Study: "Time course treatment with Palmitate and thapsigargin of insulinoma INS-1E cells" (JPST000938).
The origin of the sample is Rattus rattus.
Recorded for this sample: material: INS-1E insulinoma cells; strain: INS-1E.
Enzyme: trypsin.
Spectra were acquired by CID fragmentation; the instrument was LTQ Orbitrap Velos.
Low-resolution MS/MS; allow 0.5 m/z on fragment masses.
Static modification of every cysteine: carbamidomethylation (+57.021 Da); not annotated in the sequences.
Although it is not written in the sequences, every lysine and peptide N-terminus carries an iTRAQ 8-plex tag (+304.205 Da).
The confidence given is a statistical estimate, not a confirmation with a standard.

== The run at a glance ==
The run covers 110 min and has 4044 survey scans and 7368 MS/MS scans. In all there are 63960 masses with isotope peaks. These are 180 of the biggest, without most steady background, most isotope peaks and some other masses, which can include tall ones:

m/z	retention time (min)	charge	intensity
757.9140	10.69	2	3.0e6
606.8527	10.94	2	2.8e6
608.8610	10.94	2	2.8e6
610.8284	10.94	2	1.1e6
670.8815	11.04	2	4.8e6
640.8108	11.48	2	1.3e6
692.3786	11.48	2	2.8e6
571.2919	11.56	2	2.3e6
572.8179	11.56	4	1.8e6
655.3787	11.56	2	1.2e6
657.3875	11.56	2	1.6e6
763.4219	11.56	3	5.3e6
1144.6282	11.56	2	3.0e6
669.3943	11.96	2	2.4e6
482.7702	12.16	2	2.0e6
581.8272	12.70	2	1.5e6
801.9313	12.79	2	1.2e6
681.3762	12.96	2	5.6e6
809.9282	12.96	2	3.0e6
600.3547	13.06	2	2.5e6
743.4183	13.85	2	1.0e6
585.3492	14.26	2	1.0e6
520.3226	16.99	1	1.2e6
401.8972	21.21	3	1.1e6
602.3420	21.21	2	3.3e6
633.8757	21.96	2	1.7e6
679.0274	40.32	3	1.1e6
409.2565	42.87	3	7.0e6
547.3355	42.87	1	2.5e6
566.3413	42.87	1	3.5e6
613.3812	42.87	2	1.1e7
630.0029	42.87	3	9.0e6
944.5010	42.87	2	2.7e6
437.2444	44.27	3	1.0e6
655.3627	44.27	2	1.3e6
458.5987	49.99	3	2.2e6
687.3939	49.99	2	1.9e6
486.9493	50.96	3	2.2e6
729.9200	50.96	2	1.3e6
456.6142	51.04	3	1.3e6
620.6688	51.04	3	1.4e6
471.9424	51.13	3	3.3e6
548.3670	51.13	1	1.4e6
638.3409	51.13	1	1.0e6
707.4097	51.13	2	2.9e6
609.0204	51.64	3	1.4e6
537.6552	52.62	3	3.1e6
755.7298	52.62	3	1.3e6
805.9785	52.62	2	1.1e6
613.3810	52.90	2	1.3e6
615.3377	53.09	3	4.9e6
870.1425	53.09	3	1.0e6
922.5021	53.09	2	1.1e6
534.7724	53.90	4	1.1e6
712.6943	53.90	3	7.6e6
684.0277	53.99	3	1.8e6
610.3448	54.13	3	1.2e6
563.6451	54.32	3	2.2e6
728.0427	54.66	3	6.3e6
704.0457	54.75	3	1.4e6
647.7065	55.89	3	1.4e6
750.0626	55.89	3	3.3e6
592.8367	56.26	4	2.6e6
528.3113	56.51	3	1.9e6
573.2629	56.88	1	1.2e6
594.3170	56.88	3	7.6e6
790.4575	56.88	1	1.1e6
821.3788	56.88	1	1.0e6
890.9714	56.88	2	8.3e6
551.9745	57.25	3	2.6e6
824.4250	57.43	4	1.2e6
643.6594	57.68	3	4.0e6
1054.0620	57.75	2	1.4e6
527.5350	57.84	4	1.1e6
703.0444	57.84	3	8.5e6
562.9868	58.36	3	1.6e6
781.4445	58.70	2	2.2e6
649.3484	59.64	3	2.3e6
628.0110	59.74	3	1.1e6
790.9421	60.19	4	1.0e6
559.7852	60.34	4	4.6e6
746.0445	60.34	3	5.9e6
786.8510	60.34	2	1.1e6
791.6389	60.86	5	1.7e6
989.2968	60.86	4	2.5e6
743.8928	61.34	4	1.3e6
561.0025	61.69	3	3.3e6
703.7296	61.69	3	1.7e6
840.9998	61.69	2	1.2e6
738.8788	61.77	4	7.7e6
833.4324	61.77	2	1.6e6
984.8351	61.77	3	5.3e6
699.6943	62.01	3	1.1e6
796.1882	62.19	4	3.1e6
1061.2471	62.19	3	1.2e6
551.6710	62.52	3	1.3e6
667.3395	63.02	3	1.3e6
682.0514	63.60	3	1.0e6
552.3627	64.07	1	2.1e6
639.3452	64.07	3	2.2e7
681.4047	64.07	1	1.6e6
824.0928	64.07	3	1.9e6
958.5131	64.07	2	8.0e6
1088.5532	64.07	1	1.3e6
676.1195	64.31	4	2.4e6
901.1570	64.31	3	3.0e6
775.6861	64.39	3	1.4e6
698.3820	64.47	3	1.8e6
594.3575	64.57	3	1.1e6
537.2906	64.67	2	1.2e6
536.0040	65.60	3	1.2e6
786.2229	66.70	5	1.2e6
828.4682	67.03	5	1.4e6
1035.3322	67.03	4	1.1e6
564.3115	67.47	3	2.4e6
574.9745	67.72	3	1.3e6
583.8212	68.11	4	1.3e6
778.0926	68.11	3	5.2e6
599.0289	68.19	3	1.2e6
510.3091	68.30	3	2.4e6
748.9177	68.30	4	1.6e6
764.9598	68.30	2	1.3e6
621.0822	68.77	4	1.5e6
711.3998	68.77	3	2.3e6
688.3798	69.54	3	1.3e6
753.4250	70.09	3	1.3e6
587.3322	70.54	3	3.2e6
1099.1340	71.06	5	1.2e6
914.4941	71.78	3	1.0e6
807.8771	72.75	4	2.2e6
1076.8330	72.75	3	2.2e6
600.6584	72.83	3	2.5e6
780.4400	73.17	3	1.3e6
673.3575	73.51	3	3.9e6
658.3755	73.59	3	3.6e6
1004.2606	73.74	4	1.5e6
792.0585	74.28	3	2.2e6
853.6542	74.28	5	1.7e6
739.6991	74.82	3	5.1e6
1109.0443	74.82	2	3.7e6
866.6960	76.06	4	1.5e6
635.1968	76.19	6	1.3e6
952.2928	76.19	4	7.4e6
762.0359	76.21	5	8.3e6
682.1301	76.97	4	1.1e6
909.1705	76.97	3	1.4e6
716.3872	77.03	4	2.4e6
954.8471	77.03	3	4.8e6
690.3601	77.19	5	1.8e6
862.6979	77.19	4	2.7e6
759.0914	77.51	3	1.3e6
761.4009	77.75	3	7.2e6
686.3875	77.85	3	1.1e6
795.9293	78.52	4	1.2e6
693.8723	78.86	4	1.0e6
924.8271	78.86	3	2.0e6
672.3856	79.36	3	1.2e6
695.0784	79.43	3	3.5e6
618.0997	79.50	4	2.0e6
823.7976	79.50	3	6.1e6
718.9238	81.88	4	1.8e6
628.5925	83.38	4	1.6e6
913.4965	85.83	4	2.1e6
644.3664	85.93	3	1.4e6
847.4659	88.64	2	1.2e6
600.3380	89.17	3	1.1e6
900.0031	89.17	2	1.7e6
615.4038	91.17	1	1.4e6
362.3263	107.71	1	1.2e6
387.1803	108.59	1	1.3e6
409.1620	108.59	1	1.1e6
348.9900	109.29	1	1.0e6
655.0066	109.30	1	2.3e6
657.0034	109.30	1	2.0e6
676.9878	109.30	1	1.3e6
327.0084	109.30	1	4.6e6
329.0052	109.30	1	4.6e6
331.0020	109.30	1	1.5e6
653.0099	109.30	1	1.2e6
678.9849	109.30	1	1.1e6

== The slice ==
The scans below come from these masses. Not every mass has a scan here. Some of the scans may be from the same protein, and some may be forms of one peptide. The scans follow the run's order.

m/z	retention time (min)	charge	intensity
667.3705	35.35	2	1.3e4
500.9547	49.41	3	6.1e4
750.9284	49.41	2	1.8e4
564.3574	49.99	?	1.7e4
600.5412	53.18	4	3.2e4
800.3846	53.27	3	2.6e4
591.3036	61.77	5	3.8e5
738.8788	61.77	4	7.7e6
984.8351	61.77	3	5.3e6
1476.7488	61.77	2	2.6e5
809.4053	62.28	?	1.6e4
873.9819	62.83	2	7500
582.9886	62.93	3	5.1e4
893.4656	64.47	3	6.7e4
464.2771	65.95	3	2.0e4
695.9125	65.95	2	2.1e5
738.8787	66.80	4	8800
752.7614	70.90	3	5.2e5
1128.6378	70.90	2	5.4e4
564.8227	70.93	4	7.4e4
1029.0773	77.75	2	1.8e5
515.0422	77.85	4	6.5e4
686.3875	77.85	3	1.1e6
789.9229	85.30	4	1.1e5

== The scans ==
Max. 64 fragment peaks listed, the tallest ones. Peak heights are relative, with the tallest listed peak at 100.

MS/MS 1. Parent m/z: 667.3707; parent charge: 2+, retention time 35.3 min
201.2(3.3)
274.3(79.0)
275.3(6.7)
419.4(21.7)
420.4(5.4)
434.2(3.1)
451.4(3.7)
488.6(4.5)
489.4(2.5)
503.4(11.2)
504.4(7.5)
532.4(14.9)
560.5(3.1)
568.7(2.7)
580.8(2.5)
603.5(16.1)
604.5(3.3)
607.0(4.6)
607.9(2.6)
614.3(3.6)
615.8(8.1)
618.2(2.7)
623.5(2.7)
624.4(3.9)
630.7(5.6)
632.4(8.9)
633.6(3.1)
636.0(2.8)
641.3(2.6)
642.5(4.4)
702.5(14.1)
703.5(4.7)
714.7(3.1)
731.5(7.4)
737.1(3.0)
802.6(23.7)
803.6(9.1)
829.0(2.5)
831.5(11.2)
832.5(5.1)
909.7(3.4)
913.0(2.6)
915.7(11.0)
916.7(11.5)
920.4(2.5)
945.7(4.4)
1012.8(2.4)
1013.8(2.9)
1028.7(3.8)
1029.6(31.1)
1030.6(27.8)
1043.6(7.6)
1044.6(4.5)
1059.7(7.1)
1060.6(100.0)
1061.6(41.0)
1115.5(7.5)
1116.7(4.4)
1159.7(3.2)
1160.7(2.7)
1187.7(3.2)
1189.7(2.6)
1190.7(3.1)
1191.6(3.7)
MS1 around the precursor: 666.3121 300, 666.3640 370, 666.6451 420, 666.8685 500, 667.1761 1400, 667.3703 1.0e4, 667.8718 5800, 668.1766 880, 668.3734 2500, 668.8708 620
Rank 1: NIAVENDVR
Probability correct: 0.99
Runners-up: none
Protein: Ashwin (Q5RJT0, Rattus norvegicus)
Labelled peaks:
y2 +VR 274.3
y4 +ND 503.4
y5 +E 632.4
y6 +V 731.5
y7 +A 802.6
y8 +I 915.7
b1 +N 419.4
b2 +I 532.4
b3 +A 603.5
b4 +V 702.5
b5 +E 831.5
b6 +N 945.7
b7 +D 1060.6
b8 +V 1159.7
b7-NH3 1043.6
b1 M+1 420.4
b3 M+1 604.5
b4 M+1 703.5
y7 M+1 803.6
b5 M+1 832.5
b7-NH3 M+1 1044.6
b7 M+1 1061.6
b8 M+1 1160.7

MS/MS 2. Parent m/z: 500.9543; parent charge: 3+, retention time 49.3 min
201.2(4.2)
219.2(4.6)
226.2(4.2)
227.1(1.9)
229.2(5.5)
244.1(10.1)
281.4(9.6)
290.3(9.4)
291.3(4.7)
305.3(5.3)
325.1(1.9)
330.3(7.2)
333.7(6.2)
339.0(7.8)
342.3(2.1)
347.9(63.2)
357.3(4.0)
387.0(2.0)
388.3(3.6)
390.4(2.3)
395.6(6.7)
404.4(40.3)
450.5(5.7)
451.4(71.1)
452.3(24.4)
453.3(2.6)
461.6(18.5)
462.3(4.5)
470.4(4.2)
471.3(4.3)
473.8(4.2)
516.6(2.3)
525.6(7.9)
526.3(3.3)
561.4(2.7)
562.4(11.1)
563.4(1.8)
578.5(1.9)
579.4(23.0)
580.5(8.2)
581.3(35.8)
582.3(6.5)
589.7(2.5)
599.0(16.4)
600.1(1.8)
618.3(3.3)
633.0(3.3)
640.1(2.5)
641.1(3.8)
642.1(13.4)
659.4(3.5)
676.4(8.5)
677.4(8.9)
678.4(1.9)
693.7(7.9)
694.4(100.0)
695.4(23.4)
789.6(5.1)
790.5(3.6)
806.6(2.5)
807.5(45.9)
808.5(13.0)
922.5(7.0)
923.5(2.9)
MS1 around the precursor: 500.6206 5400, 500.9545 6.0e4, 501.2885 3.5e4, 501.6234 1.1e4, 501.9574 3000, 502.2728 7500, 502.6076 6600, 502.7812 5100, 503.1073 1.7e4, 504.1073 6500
Rank 1: M(ox)ELLDQK
Probability correct: 0.99
Runners-up: none
Protein: PRKCA-binding protein (Pick1, Q9EP80, Rattus norvegicus)
Labelled peaks:
y1 +K 451.4
y1(2+) 226.2
y2 +Q 579.4
y2(2+) 290.3
b2 +M(ox)E 581.3
b5 +LLD 922.5
y2-H2O 561.4
y2-NH3 562.4
y3(2+) or b3(2+) 347.9
y4(2+) or b4(2+) 404.4
b3-H2O or y3-H2O 676.4
y3-NH3 or b3-NH3 677.4
y3 or b3 694.4
y4 or b4 807.5
y2 M+1 580.5
b2 M+1 582.3
b5 M+1 923.5

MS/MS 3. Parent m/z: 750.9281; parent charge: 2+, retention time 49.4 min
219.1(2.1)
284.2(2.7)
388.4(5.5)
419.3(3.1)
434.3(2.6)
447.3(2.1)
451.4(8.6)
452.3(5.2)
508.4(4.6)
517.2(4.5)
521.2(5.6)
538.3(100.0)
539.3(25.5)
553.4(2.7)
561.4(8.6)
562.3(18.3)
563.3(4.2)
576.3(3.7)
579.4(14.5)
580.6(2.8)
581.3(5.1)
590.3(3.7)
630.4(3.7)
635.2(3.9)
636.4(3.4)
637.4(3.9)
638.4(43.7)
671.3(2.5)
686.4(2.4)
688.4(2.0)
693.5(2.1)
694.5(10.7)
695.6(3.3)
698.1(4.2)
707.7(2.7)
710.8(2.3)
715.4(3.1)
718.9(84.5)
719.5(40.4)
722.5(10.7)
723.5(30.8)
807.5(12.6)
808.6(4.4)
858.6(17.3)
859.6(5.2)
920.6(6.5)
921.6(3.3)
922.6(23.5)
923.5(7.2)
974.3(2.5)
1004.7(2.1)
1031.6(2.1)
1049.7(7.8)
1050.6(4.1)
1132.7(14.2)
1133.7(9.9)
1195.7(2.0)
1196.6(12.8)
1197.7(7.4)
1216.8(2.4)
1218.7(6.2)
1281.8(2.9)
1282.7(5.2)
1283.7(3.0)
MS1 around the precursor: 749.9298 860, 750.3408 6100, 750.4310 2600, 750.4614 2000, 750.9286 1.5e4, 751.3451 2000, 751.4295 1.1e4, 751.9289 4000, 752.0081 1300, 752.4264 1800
The same neutral mass as scan 2, in a different charge state and at about the same time. Shared peaks include that scan's b2, b5, y1 and y2.
Rank 1: M(ox)ELLDQK
Probability correct: 0.99
Runners-up: none
Protein: PRKCA-binding protein (Pick1, Q9EP80, Rattus norvegicus)
Labelled peaks:
y1 +K 451.4
y2 +Q 579.4
y5 +LLD 920.6
y6 +E 1049.7
b2 +M(ox)E 581.3
b5 +LLD 922.6
b6 +Q 1050.6
y1-NH3 434.3
y2-H2O 561.4
y2-NH3 562.3
y6-H2O 1031.6
a2 553.4
y3 or b3 694.5
y4 or b4 807.5
y2 M+1 580.6
y5 M+1 921.6
b5 M+1 923.5

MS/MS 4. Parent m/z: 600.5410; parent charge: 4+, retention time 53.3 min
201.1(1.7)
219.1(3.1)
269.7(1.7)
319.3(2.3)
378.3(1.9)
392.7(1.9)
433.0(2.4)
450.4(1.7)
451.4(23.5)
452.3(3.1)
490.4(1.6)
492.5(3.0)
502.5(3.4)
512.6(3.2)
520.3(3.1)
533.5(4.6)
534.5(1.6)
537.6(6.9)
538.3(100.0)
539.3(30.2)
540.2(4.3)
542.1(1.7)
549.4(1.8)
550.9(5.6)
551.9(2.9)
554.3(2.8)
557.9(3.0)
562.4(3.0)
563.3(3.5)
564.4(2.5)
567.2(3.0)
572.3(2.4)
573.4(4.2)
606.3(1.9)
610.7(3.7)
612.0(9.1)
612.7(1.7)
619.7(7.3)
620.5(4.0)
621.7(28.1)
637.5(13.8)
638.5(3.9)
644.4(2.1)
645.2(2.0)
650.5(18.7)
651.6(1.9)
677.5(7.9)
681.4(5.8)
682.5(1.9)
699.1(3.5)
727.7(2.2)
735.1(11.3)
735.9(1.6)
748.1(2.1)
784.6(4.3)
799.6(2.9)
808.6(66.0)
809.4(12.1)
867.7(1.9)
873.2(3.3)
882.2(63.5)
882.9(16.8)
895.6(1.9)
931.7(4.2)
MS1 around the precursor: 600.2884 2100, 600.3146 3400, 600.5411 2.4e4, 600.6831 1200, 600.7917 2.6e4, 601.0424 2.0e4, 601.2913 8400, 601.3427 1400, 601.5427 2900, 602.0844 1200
Rank 1: SHGDYCTLDDM(ox)FVSK
Probability correct: 0.99
Runners-up: none
Protein: CWF19 like cell cycle control factor 2 (Cwf19l2, A0ABK0M071, Rattus norvegicus)
Labelled peaks:
y1 +K 451.4
y2 +S 538.3
y3 +V 637.5
y3(2+) 319.3
y4 +F 784.6
b7(2+) 563.3
b9(2+) +LD 677.5
b10(2+) +D 735.1
b11(2+) +M(ox) 808.6
b12(2+) +F 882.2
y2-H2O 520.3
y1 M+1 452.3
y2 M+1 539.3
y3 M+1 638.5

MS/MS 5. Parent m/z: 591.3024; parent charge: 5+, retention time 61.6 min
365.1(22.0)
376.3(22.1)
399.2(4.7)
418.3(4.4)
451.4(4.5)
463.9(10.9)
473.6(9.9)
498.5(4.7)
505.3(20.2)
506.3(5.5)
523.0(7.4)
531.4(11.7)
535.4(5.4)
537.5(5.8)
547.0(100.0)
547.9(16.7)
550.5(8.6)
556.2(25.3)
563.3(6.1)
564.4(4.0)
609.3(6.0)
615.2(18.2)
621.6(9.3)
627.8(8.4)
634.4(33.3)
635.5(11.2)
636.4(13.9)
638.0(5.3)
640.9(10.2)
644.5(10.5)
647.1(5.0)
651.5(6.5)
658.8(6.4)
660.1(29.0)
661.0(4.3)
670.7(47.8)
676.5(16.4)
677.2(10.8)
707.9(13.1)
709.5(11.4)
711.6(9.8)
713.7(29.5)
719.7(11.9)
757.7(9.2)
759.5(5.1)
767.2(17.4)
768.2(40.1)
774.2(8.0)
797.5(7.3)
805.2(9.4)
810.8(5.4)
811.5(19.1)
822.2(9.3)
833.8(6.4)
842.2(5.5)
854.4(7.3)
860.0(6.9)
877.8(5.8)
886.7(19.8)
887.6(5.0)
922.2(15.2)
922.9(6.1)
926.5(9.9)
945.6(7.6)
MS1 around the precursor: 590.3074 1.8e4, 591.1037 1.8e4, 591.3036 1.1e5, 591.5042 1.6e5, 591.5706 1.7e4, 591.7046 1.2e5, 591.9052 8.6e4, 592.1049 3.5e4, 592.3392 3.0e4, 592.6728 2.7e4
Rank 1: AEEYEFLTPM(ox)EEAPKGM(ox)LAR
Probability correct: 0.99
Runners-up: none
Protein: Rho GDP-dissociation inhibitor 1 (Arhgdia, Q5XI73, Rattus norvegicus)
Labelled peaks:
y5 563.3
y7(2+) +PK 547.0
y10(2+) +EEA 711.6
y12(3+) +PM(ox) 556.2
y16(3+) 719.7
b1 +A 376.3
b2 +E 505.3
b3 +E 634.4
b4 +Y 797.5
b5 +E 926.5
b12-H2O(2+) 886.7
b3 M+1 635.5

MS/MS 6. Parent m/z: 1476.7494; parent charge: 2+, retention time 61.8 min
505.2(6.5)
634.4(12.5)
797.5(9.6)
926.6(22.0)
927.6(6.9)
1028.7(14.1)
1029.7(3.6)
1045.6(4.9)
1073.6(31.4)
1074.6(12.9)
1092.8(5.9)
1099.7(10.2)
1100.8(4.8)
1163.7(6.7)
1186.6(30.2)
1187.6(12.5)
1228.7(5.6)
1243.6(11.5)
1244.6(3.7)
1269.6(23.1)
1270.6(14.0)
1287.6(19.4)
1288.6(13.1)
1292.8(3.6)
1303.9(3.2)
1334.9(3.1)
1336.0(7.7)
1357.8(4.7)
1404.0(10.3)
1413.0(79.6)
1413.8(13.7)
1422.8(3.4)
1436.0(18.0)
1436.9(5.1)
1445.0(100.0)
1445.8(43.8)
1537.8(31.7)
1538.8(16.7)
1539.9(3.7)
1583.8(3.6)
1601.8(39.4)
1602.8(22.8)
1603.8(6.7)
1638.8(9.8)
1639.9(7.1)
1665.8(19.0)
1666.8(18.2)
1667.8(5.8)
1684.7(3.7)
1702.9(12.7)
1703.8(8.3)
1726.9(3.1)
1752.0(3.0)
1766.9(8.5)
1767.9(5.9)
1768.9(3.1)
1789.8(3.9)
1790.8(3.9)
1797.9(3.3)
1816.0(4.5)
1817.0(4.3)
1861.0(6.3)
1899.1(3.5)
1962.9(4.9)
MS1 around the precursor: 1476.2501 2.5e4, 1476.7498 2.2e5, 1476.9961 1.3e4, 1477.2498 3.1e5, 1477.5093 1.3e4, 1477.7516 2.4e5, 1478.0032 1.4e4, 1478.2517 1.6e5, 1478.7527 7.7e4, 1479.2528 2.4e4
The same neutral mass as scan 5, in a different charge state and at about the same time. The peaks in common include that scan's b2, b3, b4 and b5.
Rank 1: AEEYEFLTPM(ox)EEAPKGM(ox)LAR
Probability correct: 0.99
Runners-up: none
Protein: Rho GDP-dissociation inhibitor 1 (Arhgdia, Q5XI73, Rattus norvegicus)
Labelled peaks:
y7 1092.8
y8 +A 1163.7
y9 +E 1292.8
y12 +PM(ox)E 1665.8
y13 +T 1766.9
b2 +AE 505.2
b3 +E 634.4
b4 +Y 797.5
b5 +E 926.6
b6 +F 1073.6
b7 +L 1186.6
b8 +T 1287.6
b12 1789.8
b13 +A 1861.0
b8-H2O 1269.6
a6 1045.6
b5 M+1 927.6
b6 M+1 1074.6
b7 M+1 1187.6
b8-H2O M+1 1270.6
b8 M+1 1288.6
y12 M+1 1666.8
y13 M+1 1767.9
b12 M+1 1790.8

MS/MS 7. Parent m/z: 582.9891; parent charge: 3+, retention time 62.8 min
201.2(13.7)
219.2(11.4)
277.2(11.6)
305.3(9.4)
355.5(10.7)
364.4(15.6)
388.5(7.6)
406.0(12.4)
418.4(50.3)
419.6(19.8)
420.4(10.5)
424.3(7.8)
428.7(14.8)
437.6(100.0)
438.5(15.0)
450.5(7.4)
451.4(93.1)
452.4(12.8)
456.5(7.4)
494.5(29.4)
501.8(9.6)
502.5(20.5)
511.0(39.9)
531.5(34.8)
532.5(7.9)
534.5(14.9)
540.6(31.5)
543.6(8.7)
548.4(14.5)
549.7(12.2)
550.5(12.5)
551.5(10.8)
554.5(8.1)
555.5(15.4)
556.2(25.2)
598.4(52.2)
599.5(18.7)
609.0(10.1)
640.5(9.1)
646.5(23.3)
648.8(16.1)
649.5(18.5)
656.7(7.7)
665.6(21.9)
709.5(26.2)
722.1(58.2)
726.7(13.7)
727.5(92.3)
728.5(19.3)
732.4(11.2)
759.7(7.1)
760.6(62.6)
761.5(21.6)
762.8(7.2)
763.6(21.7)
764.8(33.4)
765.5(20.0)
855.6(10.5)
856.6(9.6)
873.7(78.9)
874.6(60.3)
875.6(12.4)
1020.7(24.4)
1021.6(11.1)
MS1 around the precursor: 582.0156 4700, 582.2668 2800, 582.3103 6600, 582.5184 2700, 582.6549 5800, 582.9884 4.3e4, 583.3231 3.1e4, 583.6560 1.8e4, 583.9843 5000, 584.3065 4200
Rank 1: ILDNLM(ox)EM(ox)K
Probability correct: 0.99
Runners-up: none
Protein: Sec1 family domain-containing protein 1 (Scfd1, Q62991, Rattus norvegicus)
Labelled peaks:
y1 +K 451.4
y2 +M(ox) 598.4
y3 +E 727.5
y3(2+) 364.4
y5(2+) +LM(ox) 494.5
y7(2+) +DN 609.0
y8(2+) +L 665.6
b1 +I 418.4
b2 +L 531.5
b3 +D 646.5
b4 +N 760.6
b5 +L 873.7
b5(2+) 437.6
b6 +M(ox) 1020.7
b6(2+) 511.0
y3-H2O 709.5
y8-H2O(2+) 656.7
b5-H2O 855.6
b1 M+1 419.6
y1 M+1 452.4
b2 M+1 532.5
y2 M+1 599.5
y3 M+1 728.5
b4 M+1 761.5
b6 M+1 1021.6

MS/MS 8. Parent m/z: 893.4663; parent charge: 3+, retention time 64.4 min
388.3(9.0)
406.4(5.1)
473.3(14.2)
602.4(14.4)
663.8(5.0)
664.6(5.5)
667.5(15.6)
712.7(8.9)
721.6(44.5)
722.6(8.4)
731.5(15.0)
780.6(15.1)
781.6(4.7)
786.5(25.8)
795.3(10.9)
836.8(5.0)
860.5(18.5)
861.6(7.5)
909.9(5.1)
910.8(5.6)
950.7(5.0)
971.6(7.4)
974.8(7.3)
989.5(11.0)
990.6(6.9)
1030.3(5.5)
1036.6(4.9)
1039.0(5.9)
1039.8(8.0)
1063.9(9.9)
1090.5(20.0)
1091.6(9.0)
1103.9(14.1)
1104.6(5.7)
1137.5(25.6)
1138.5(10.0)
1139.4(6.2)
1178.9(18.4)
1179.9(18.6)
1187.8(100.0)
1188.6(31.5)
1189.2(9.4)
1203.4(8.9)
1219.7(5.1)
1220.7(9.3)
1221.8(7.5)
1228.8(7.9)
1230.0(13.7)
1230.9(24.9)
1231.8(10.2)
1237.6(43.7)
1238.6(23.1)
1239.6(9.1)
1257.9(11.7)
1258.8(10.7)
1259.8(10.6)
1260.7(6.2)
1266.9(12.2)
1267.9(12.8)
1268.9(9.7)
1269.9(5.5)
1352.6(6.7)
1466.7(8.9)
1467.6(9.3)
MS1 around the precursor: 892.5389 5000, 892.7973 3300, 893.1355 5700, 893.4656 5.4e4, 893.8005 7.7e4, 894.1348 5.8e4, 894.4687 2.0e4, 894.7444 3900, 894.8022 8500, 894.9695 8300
Rank 1: TFNIKNDFTEEEEAQVR
Probability correct: 0.99
Runners-up: none
Protein: S-phase kinase-associated protein 1 (Skp1, Q6PEC4, Rattus norvegicus)
Labelled peaks:
y4 473.3
y5 +E 602.4
y6 +E 731.5
y7 +E 860.5
y8 +E 989.5
y9 +T 1090.5
y10 +F 1237.6
y11 +D 1352.6
y12 +N 1466.7
y15(2+) +NIK 1063.9
y16(2+) +F 1137.5
b1 +T 406.4
b3 +FN 667.5
b4 +I 780.6
b7(2+) +KND 721.6
b8(2+) +F 795.3
b10(2+) +TE 909.9
b11(2+) +E 974.8
b12(2+) +E 1039.0
b13(2+) +E 1103.9
b15(2+) +AQ 1203.4
y8-H2O 971.6
y10-H2O 1219.7
b12-H2O(2+) 1030.3
b4 M+1 781.6
y7 M+1 861.6
y8 M+1 990.6
y9 M+1 1091.6
y10 M+1 1238.6
y12 M+1 1467.6

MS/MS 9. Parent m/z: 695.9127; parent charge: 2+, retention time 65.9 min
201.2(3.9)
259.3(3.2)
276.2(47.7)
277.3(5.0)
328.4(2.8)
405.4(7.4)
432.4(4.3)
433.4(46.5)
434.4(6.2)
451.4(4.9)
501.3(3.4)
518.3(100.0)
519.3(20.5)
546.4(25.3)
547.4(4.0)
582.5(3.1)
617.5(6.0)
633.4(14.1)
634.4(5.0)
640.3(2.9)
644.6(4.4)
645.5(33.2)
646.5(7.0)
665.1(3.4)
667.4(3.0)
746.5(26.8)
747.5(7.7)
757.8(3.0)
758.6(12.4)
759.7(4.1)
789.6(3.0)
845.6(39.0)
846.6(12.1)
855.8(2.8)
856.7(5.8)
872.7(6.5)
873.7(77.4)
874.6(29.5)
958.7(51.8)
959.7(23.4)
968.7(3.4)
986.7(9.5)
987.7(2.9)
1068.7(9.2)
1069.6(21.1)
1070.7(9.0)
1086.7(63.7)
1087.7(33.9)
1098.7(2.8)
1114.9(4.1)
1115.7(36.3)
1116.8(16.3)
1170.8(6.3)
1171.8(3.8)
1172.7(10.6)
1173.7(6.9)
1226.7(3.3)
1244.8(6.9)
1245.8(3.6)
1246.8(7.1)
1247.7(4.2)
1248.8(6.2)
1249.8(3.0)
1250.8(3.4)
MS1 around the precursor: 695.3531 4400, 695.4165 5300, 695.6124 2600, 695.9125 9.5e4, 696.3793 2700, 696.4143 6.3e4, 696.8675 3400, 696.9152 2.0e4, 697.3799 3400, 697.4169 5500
Rank 1: QLVIDLETR
Probability correct: 0.99
Runners-up: none
Protein: Caspase-9 (Casp9, A0A9K3Y7W8, Rattus norvegicus)
Labelled peaks:
y2 +TR 276.2
y4 +LE 518.3
y5 +D 633.4
y6 +I 746.5
y7 +V 845.6
y8 +L 958.7
b1 +Q 433.4
b2 +L 546.4
b3 +V 645.5
b4 +I 758.6
b5 +D 873.7
b6 +L 986.7
b7 +E 1115.7
y2-NH3 259.3
y4-NH3 501.3
b5-NH3 856.7
b6-H2O 968.7
b7-NH3 1098.7
a3 617.5
b1 M+1 434.4
y4 M+1 519.3
b2 M+1 547.4
y5 M+1 634.4
b3 M+1 646.5
y6 M+1 747.5
b4 M+1 759.7
y7 M+1 846.6
b5 M+1 874.6
y8 M+1 959.7
b6 M+1 987.7
b7 M+1 1116.8

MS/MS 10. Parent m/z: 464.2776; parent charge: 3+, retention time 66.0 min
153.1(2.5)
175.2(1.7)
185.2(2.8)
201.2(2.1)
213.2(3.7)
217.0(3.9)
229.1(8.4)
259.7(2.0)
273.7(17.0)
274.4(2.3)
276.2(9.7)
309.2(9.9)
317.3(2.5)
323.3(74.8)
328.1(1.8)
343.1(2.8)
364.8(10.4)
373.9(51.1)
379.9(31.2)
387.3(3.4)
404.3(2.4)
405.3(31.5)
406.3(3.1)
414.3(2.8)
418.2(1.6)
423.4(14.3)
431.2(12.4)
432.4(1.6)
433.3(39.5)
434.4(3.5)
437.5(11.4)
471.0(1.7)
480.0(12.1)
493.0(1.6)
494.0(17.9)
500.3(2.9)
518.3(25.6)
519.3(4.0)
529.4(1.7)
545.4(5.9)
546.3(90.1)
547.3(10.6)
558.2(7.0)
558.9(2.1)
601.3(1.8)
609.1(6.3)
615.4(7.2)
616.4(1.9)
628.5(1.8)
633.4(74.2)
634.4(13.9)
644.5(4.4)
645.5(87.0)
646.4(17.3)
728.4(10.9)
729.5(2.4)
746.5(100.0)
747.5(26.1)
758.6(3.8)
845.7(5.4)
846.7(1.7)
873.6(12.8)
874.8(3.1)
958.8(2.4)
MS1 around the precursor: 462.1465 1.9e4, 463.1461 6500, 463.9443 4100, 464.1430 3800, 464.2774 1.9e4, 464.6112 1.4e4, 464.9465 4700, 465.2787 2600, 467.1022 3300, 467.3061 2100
Same neutral mass as scan 9, in a different charge state and at about the same time. Recurring here: that scan's b2, b3, b4, b5, y2, y4, y5 and y6.
Rank 1: QLVIDLETR
Probability correct: 0.99
Runners-up: none
Protein: Caspase-9 (Casp9, A0A9K3Y7W8, Rattus norvegicus)
Labelled peaks:
y1 +R 175.2
y2 +T 276.2
y3 +E 405.3
y4 +L 518.3
y4(2+) 259.7
y5 +D 633.4
y5(2+) 317.3
y6 +I 746.5
y6(2+) 373.9
y7(2+) +V 423.4
y8(2+) +L 480.0
b1 +Q 433.3
b2 +L 546.3
b2(2+) 273.7
b3 +V 645.5
b3(2+) 323.3
b4 +I 758.6
b4(2+) 379.9
b5 +D 873.6
b5(2+) 437.5
b6(2+) +L 494.0
b8(2+) +ET 609.1
y3-H2O 387.3
y4-H2O 500.3
y6-H2O 728.4
y6-H2O(2+) 364.8
y7-H2O(2+) 414.3
y3 M+1 406.3
b1 M+1 434.4
y4 M+1 519.3
b2 M+1 547.3
y5 M+1 634.4
b3 M+1 646.4
y6-H2O M+1 729.5
y6 M+1 747.5
b5 M+1 874.8

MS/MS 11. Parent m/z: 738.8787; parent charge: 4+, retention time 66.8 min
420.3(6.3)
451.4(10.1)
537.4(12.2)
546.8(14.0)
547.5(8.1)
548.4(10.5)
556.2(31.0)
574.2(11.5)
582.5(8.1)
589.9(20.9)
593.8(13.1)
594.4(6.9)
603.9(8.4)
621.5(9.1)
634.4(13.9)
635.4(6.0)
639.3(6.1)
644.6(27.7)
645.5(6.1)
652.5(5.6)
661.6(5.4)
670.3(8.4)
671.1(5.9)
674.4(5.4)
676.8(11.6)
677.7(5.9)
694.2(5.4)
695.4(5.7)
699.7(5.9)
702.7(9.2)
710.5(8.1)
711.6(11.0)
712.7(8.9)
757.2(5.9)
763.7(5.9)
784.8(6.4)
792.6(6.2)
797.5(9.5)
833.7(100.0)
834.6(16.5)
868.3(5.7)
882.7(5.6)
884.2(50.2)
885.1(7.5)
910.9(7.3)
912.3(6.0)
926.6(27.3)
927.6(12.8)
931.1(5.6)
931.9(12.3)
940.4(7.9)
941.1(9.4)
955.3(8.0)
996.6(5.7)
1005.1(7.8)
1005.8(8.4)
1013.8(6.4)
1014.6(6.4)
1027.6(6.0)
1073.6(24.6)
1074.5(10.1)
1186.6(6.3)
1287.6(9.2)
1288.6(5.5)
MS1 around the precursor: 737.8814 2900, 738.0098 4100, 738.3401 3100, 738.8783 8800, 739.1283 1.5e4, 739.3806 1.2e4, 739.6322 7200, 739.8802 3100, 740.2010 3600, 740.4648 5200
The same neutral mass as scan 6, at another charge, but 5 min later. Recurring here: that scan's b3, b4, b5, b6, b7 and b8.
Rank 1: AEEYEFLTPM(ox)EEAPKGM(ox)LAR
Probability correct: 0.99
Runners-up: none
Protein: Rho GDP-dissociation inhibitor 1 (Arhgdia, Q5XI73, Rattus norvegicus)
Labelled peaks:
y8(2+) 582.5
y10(2+) +EE 711.6
y12(2+) +PM(ox) 833.7
y12(3+) 556.2
y13(2+) +T 884.2
y13(3+) 589.9
b3 +AEE 634.4
b4 +Y 797.5
b5 +E 926.6
b6 +F 1073.6
b6(2+) 537.4
b7 +L 1186.6
b8 +T 1287.6
b8(2+) 644.6
b13(2+) 931.1
y15-H2O(2+) 1005.1
b3 M+1 635.4
b5 M+1 927.6
b6 M+1 1074.5
b8 M+1 1288.6

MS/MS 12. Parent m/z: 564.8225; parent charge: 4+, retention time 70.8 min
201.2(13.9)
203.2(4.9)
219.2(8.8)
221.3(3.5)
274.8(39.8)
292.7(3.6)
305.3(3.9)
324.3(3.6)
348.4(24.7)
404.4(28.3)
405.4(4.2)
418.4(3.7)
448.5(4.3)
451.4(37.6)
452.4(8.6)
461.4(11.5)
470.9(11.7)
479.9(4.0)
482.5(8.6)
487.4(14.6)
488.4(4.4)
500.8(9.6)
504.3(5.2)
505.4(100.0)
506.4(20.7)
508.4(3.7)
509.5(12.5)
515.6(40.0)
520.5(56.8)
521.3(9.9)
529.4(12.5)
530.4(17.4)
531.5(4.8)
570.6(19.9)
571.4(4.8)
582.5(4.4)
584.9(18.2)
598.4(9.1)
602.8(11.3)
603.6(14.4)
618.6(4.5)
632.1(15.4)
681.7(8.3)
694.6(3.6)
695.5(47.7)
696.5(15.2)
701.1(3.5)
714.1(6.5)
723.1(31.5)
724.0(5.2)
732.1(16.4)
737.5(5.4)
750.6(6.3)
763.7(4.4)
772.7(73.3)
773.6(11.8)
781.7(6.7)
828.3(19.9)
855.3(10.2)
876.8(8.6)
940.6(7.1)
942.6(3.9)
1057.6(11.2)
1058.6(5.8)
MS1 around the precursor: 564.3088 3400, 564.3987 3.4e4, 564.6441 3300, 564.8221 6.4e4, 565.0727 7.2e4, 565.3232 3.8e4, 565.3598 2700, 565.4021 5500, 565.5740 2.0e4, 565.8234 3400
Rank 1: VTPPEGYDVVTVFPK
Probability correct: 0.99
Runners-up: none
Protein: PDZ and LIM domain protein 1 (Pdlim1, P52944, Rattus norvegicus)
Labelled peaks:
y1 +K 451.4
y2(2+) +P 274.8
y3 +F 695.5
y3(2+) 348.4
y5(2+) +TV 448.5
y12(2+) 828.3
y13(2+) +P 876.8
b1 +V 404.4
b2 +T 505.4
b8(2+) 582.5
b9(2+) +V 632.1
b10(2+) +V 681.7
b11(2+) +T 732.1
b12(2+) +V 781.7
b13(2+) +F 855.3
y2-H2O 530.4
b2-H2O 487.4
b11-H2O(2+) 723.1
b12-H2O(2+) 772.7
b1 M+1 405.4
y1 M+1 452.4
b2-H2O M+1 488.4
b2 M+1 506.4
y3 M+1 696.5

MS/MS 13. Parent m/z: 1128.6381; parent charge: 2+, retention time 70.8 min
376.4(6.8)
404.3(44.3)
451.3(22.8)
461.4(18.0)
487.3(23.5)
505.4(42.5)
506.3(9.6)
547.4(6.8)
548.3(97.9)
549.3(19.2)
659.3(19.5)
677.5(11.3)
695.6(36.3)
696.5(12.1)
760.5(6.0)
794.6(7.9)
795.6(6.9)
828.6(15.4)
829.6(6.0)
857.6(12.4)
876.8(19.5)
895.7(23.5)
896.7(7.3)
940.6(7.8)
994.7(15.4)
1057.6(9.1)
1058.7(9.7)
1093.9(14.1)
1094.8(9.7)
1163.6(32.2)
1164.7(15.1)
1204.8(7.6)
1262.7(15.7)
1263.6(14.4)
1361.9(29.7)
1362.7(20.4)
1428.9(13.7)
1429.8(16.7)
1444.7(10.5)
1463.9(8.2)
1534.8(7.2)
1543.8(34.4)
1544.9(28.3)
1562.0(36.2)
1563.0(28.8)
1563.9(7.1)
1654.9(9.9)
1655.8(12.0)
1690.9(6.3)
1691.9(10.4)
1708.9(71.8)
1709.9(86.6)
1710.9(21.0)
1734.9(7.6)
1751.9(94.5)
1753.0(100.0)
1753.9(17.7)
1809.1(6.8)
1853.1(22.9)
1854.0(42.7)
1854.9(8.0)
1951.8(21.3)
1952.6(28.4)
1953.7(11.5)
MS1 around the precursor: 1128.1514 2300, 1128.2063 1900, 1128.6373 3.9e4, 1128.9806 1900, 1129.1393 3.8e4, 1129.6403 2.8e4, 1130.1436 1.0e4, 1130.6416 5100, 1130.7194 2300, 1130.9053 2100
Same neutral mass as scan 12, at another charge and at about the same time. The peaks in common include scan 12's b1, b2, y1, y3 and y13(2+).
Rank 1: VTPPEGYDVVTVFPK
Probability correct: 0.99
Runners-up: none
Protein: PDZ and LIM domain protein 1 (Pdlim1, P52944, Rattus norvegicus)
Labelled peaks:
y1 +K 451.3
y2 +P 548.3
y3 +F 695.6
y4 +V 794.6
y5 +T 895.7
y6 +V 994.7
y7 +V 1093.9
y7(2+) 547.4
y10 +GYD 1428.9
y12 +PE 1654.9
y13 +P 1751.9
y13(2+) 876.8
y14 +T 1853.1
b1 +V 404.3
b2 +T 505.4
b5 +PPE 828.6
b8 +GYD 1163.6
b9 +V 1262.7
b10 +V 1361.9
b12 +TV 1562.0
b13 +F 1708.9
y13-NH3 1734.9
b2-H2O 487.3
b11-H2O 1444.7
b12-H2O 1543.8
b13-H2O 1690.9
a1 376.4
a6 857.6
y3-H2O or y9-H2O(2+) 677.5
b2 M+1 506.3
y2 M+1 549.3
y3 M+1 696.5
b5 M+1 829.6
y5 M+1 896.7
y7 M+1 1094.8
b8 M+1 1164.7
b9 M+1 1263.6
b10 M+1 1362.7
b12-H2O M+1 1544.9
b12 M+1 1563.0
y12 M+1 1655.8
b13 M+1 1709.9
y13 M+1 1753.0

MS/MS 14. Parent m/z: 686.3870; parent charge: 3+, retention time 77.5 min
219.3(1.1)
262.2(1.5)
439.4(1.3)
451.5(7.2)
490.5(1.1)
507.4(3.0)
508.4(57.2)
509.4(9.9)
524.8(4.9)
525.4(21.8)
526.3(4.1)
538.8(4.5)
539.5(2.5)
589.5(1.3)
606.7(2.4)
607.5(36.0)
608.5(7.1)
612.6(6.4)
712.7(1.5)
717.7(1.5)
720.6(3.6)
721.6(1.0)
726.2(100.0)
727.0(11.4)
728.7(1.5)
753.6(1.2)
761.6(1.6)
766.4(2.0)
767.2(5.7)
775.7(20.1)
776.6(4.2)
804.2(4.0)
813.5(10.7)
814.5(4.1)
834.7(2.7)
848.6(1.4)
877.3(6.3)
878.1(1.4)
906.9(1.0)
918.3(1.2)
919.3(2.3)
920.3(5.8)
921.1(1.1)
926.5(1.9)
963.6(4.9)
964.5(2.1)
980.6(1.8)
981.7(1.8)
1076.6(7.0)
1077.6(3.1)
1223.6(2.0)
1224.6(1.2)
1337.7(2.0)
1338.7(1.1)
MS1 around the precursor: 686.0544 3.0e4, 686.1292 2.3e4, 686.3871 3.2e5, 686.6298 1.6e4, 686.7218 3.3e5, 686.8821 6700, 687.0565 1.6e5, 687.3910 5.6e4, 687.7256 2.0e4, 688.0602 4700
Rank 1: GYPPEDIFNLVGK
Probability correct: 0.99
Runners-up: none
Protein: N-acetylneuraminate-9-phosphate synthase (Nans, A0A8I6GKW3, Rattus norvegicus)
Labelled peaks:
y1 +K 451.5
y2 +G 508.4
y3 +V 607.5
y4 +L 720.6
y5 +N 834.7
y6 +F 981.7
y11(2+) 767.2
b2 +GY 525.4
b6 963.6
b7 +I 1076.6
b8 +F 1223.6
b8(2+) 612.6
b10(2+) +NL 726.2
b11(2+) +V 775.7
b12(2+) +G 804.2
b2-H2O 507.4
y2 M+1 509.4
b2 M+1 526.3
y3 M+1 608.5
y4 M+1 721.6
b6 M+1 964.5
b7 M+1 1077.6
b8 M+1 1224.6

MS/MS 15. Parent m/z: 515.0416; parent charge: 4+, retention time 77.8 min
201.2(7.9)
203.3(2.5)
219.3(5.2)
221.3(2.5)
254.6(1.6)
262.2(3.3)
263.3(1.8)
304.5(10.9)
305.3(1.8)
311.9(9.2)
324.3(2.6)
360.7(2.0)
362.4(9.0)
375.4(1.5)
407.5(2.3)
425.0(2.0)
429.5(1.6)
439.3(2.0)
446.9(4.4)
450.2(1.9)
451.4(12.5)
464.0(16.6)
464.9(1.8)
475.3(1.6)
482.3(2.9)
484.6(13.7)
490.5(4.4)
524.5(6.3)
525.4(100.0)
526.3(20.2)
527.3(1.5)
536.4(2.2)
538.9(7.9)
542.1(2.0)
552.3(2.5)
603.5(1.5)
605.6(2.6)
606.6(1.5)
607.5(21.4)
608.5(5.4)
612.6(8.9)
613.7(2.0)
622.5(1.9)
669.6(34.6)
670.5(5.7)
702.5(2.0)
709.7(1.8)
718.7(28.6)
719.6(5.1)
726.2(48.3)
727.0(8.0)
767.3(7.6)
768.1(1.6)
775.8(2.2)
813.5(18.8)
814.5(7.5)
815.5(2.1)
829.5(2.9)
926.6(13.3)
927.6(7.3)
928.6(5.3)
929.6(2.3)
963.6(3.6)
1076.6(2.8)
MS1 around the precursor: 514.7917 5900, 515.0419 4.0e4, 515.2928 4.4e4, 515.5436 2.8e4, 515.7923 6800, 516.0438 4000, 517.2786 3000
Same neutral mass as scan 14, in a different charge state and at about the same time. Recurring here: scan 14's b2, b6, b7, b8(2+), b10(2+), y1 and y3.
Rank 1: GYPPEDIFNLVGK
Probability correct: 0.99
Runners-up: none
Protein: N-acetylneuraminate-9-phosphate synthase (Nans, A0A8I6GKW3, Rattus norvegicus)
Labelled peaks:
y1 +K 451.4
y3 +VG 607.5
y3(2+) 304.5
y8(2+) 605.6
y10(2+) +PE 718.7
b1 +G 362.4
b2 +Y 525.4
b3(2+) +P 311.9
b6 +PED 963.6
b7 +I 1076.6
b8(2+) +F 612.6
b9(2+) +N 669.6
b10(2+) +L 726.2
y2-H2O 490.5
b2 M+1 526.3
y3 M+1 608.5

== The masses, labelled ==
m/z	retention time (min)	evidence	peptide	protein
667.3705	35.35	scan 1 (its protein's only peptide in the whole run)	NIAVENDVR	Ashwin (Q5RJT0) (rests on one peptide)
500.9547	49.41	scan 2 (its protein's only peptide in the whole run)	M(ox)ELLDQK	Pick1 (rests on one peptide)
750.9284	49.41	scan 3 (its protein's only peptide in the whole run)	M(ox)ELLDQK	Pick1 (rests on one peptide)
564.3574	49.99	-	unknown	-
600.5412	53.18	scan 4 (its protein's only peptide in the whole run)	SHGDYCTLDDM(ox)FVSK	Cwf19l2 (rests on one peptide)
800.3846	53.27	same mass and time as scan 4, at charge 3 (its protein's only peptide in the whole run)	SHGDYCTLDDM(ox)FVSK	Cwf19l2 (rests on one peptide)
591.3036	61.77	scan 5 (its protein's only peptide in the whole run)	AEEYEFLTPM(ox)EEAPKGM(ox)LAR	Arhgdia (rests on one peptide)
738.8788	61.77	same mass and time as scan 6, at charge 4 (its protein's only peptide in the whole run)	AEEYEFLTPM(ox)EEAPKGM(ox)LAR	Arhgdia (rests on one peptide)
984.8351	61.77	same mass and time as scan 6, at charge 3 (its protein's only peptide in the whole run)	AEEYEFLTPM(ox)EEAPKGM(ox)LAR	Arhgdia (rests on one peptide)
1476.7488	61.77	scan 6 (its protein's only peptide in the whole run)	AEEYEFLTPM(ox)EEAPKGM(ox)LAR	Arhgdia (rests on one peptide)
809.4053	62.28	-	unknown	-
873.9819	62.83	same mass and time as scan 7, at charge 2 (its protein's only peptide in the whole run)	ILDNLM(ox)EM(ox)K	Scfd1 (rests on one peptide)
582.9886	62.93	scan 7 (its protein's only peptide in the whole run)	ILDNLM(ox)EM(ox)K	Scfd1 (rests on one peptide)
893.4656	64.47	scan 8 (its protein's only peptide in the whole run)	TFNIKNDFTEEEEAQVR	Skp1 (rests on one peptide)
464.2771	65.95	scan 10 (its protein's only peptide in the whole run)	QLVIDLETR	Casp9 (rests on one peptide)
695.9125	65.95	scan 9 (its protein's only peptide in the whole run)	QLVIDLETR	Casp9 (rests on one peptide)
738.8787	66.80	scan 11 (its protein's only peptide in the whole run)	AEEYEFLTPM(ox)EEAPKGM(ox)LAR	Arhgdia (rests on one peptide)
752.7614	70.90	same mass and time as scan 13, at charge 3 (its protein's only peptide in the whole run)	VTPPEGYDVVTVFPK	Pdlim1 (rests on one peptide)
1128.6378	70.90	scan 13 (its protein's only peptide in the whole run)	VTPPEGYDVVTVFPK	Pdlim1 (rests on one peptide)
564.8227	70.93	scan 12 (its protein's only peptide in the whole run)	VTPPEGYDVVTVFPK	Pdlim1 (rests on one peptide)
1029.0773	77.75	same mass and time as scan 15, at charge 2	GYPPEDIFNLVGK	Nans
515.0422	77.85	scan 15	GYPPEDIFNLVGK	Nans
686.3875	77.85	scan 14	GYPPEDIFNLVGK	Nans
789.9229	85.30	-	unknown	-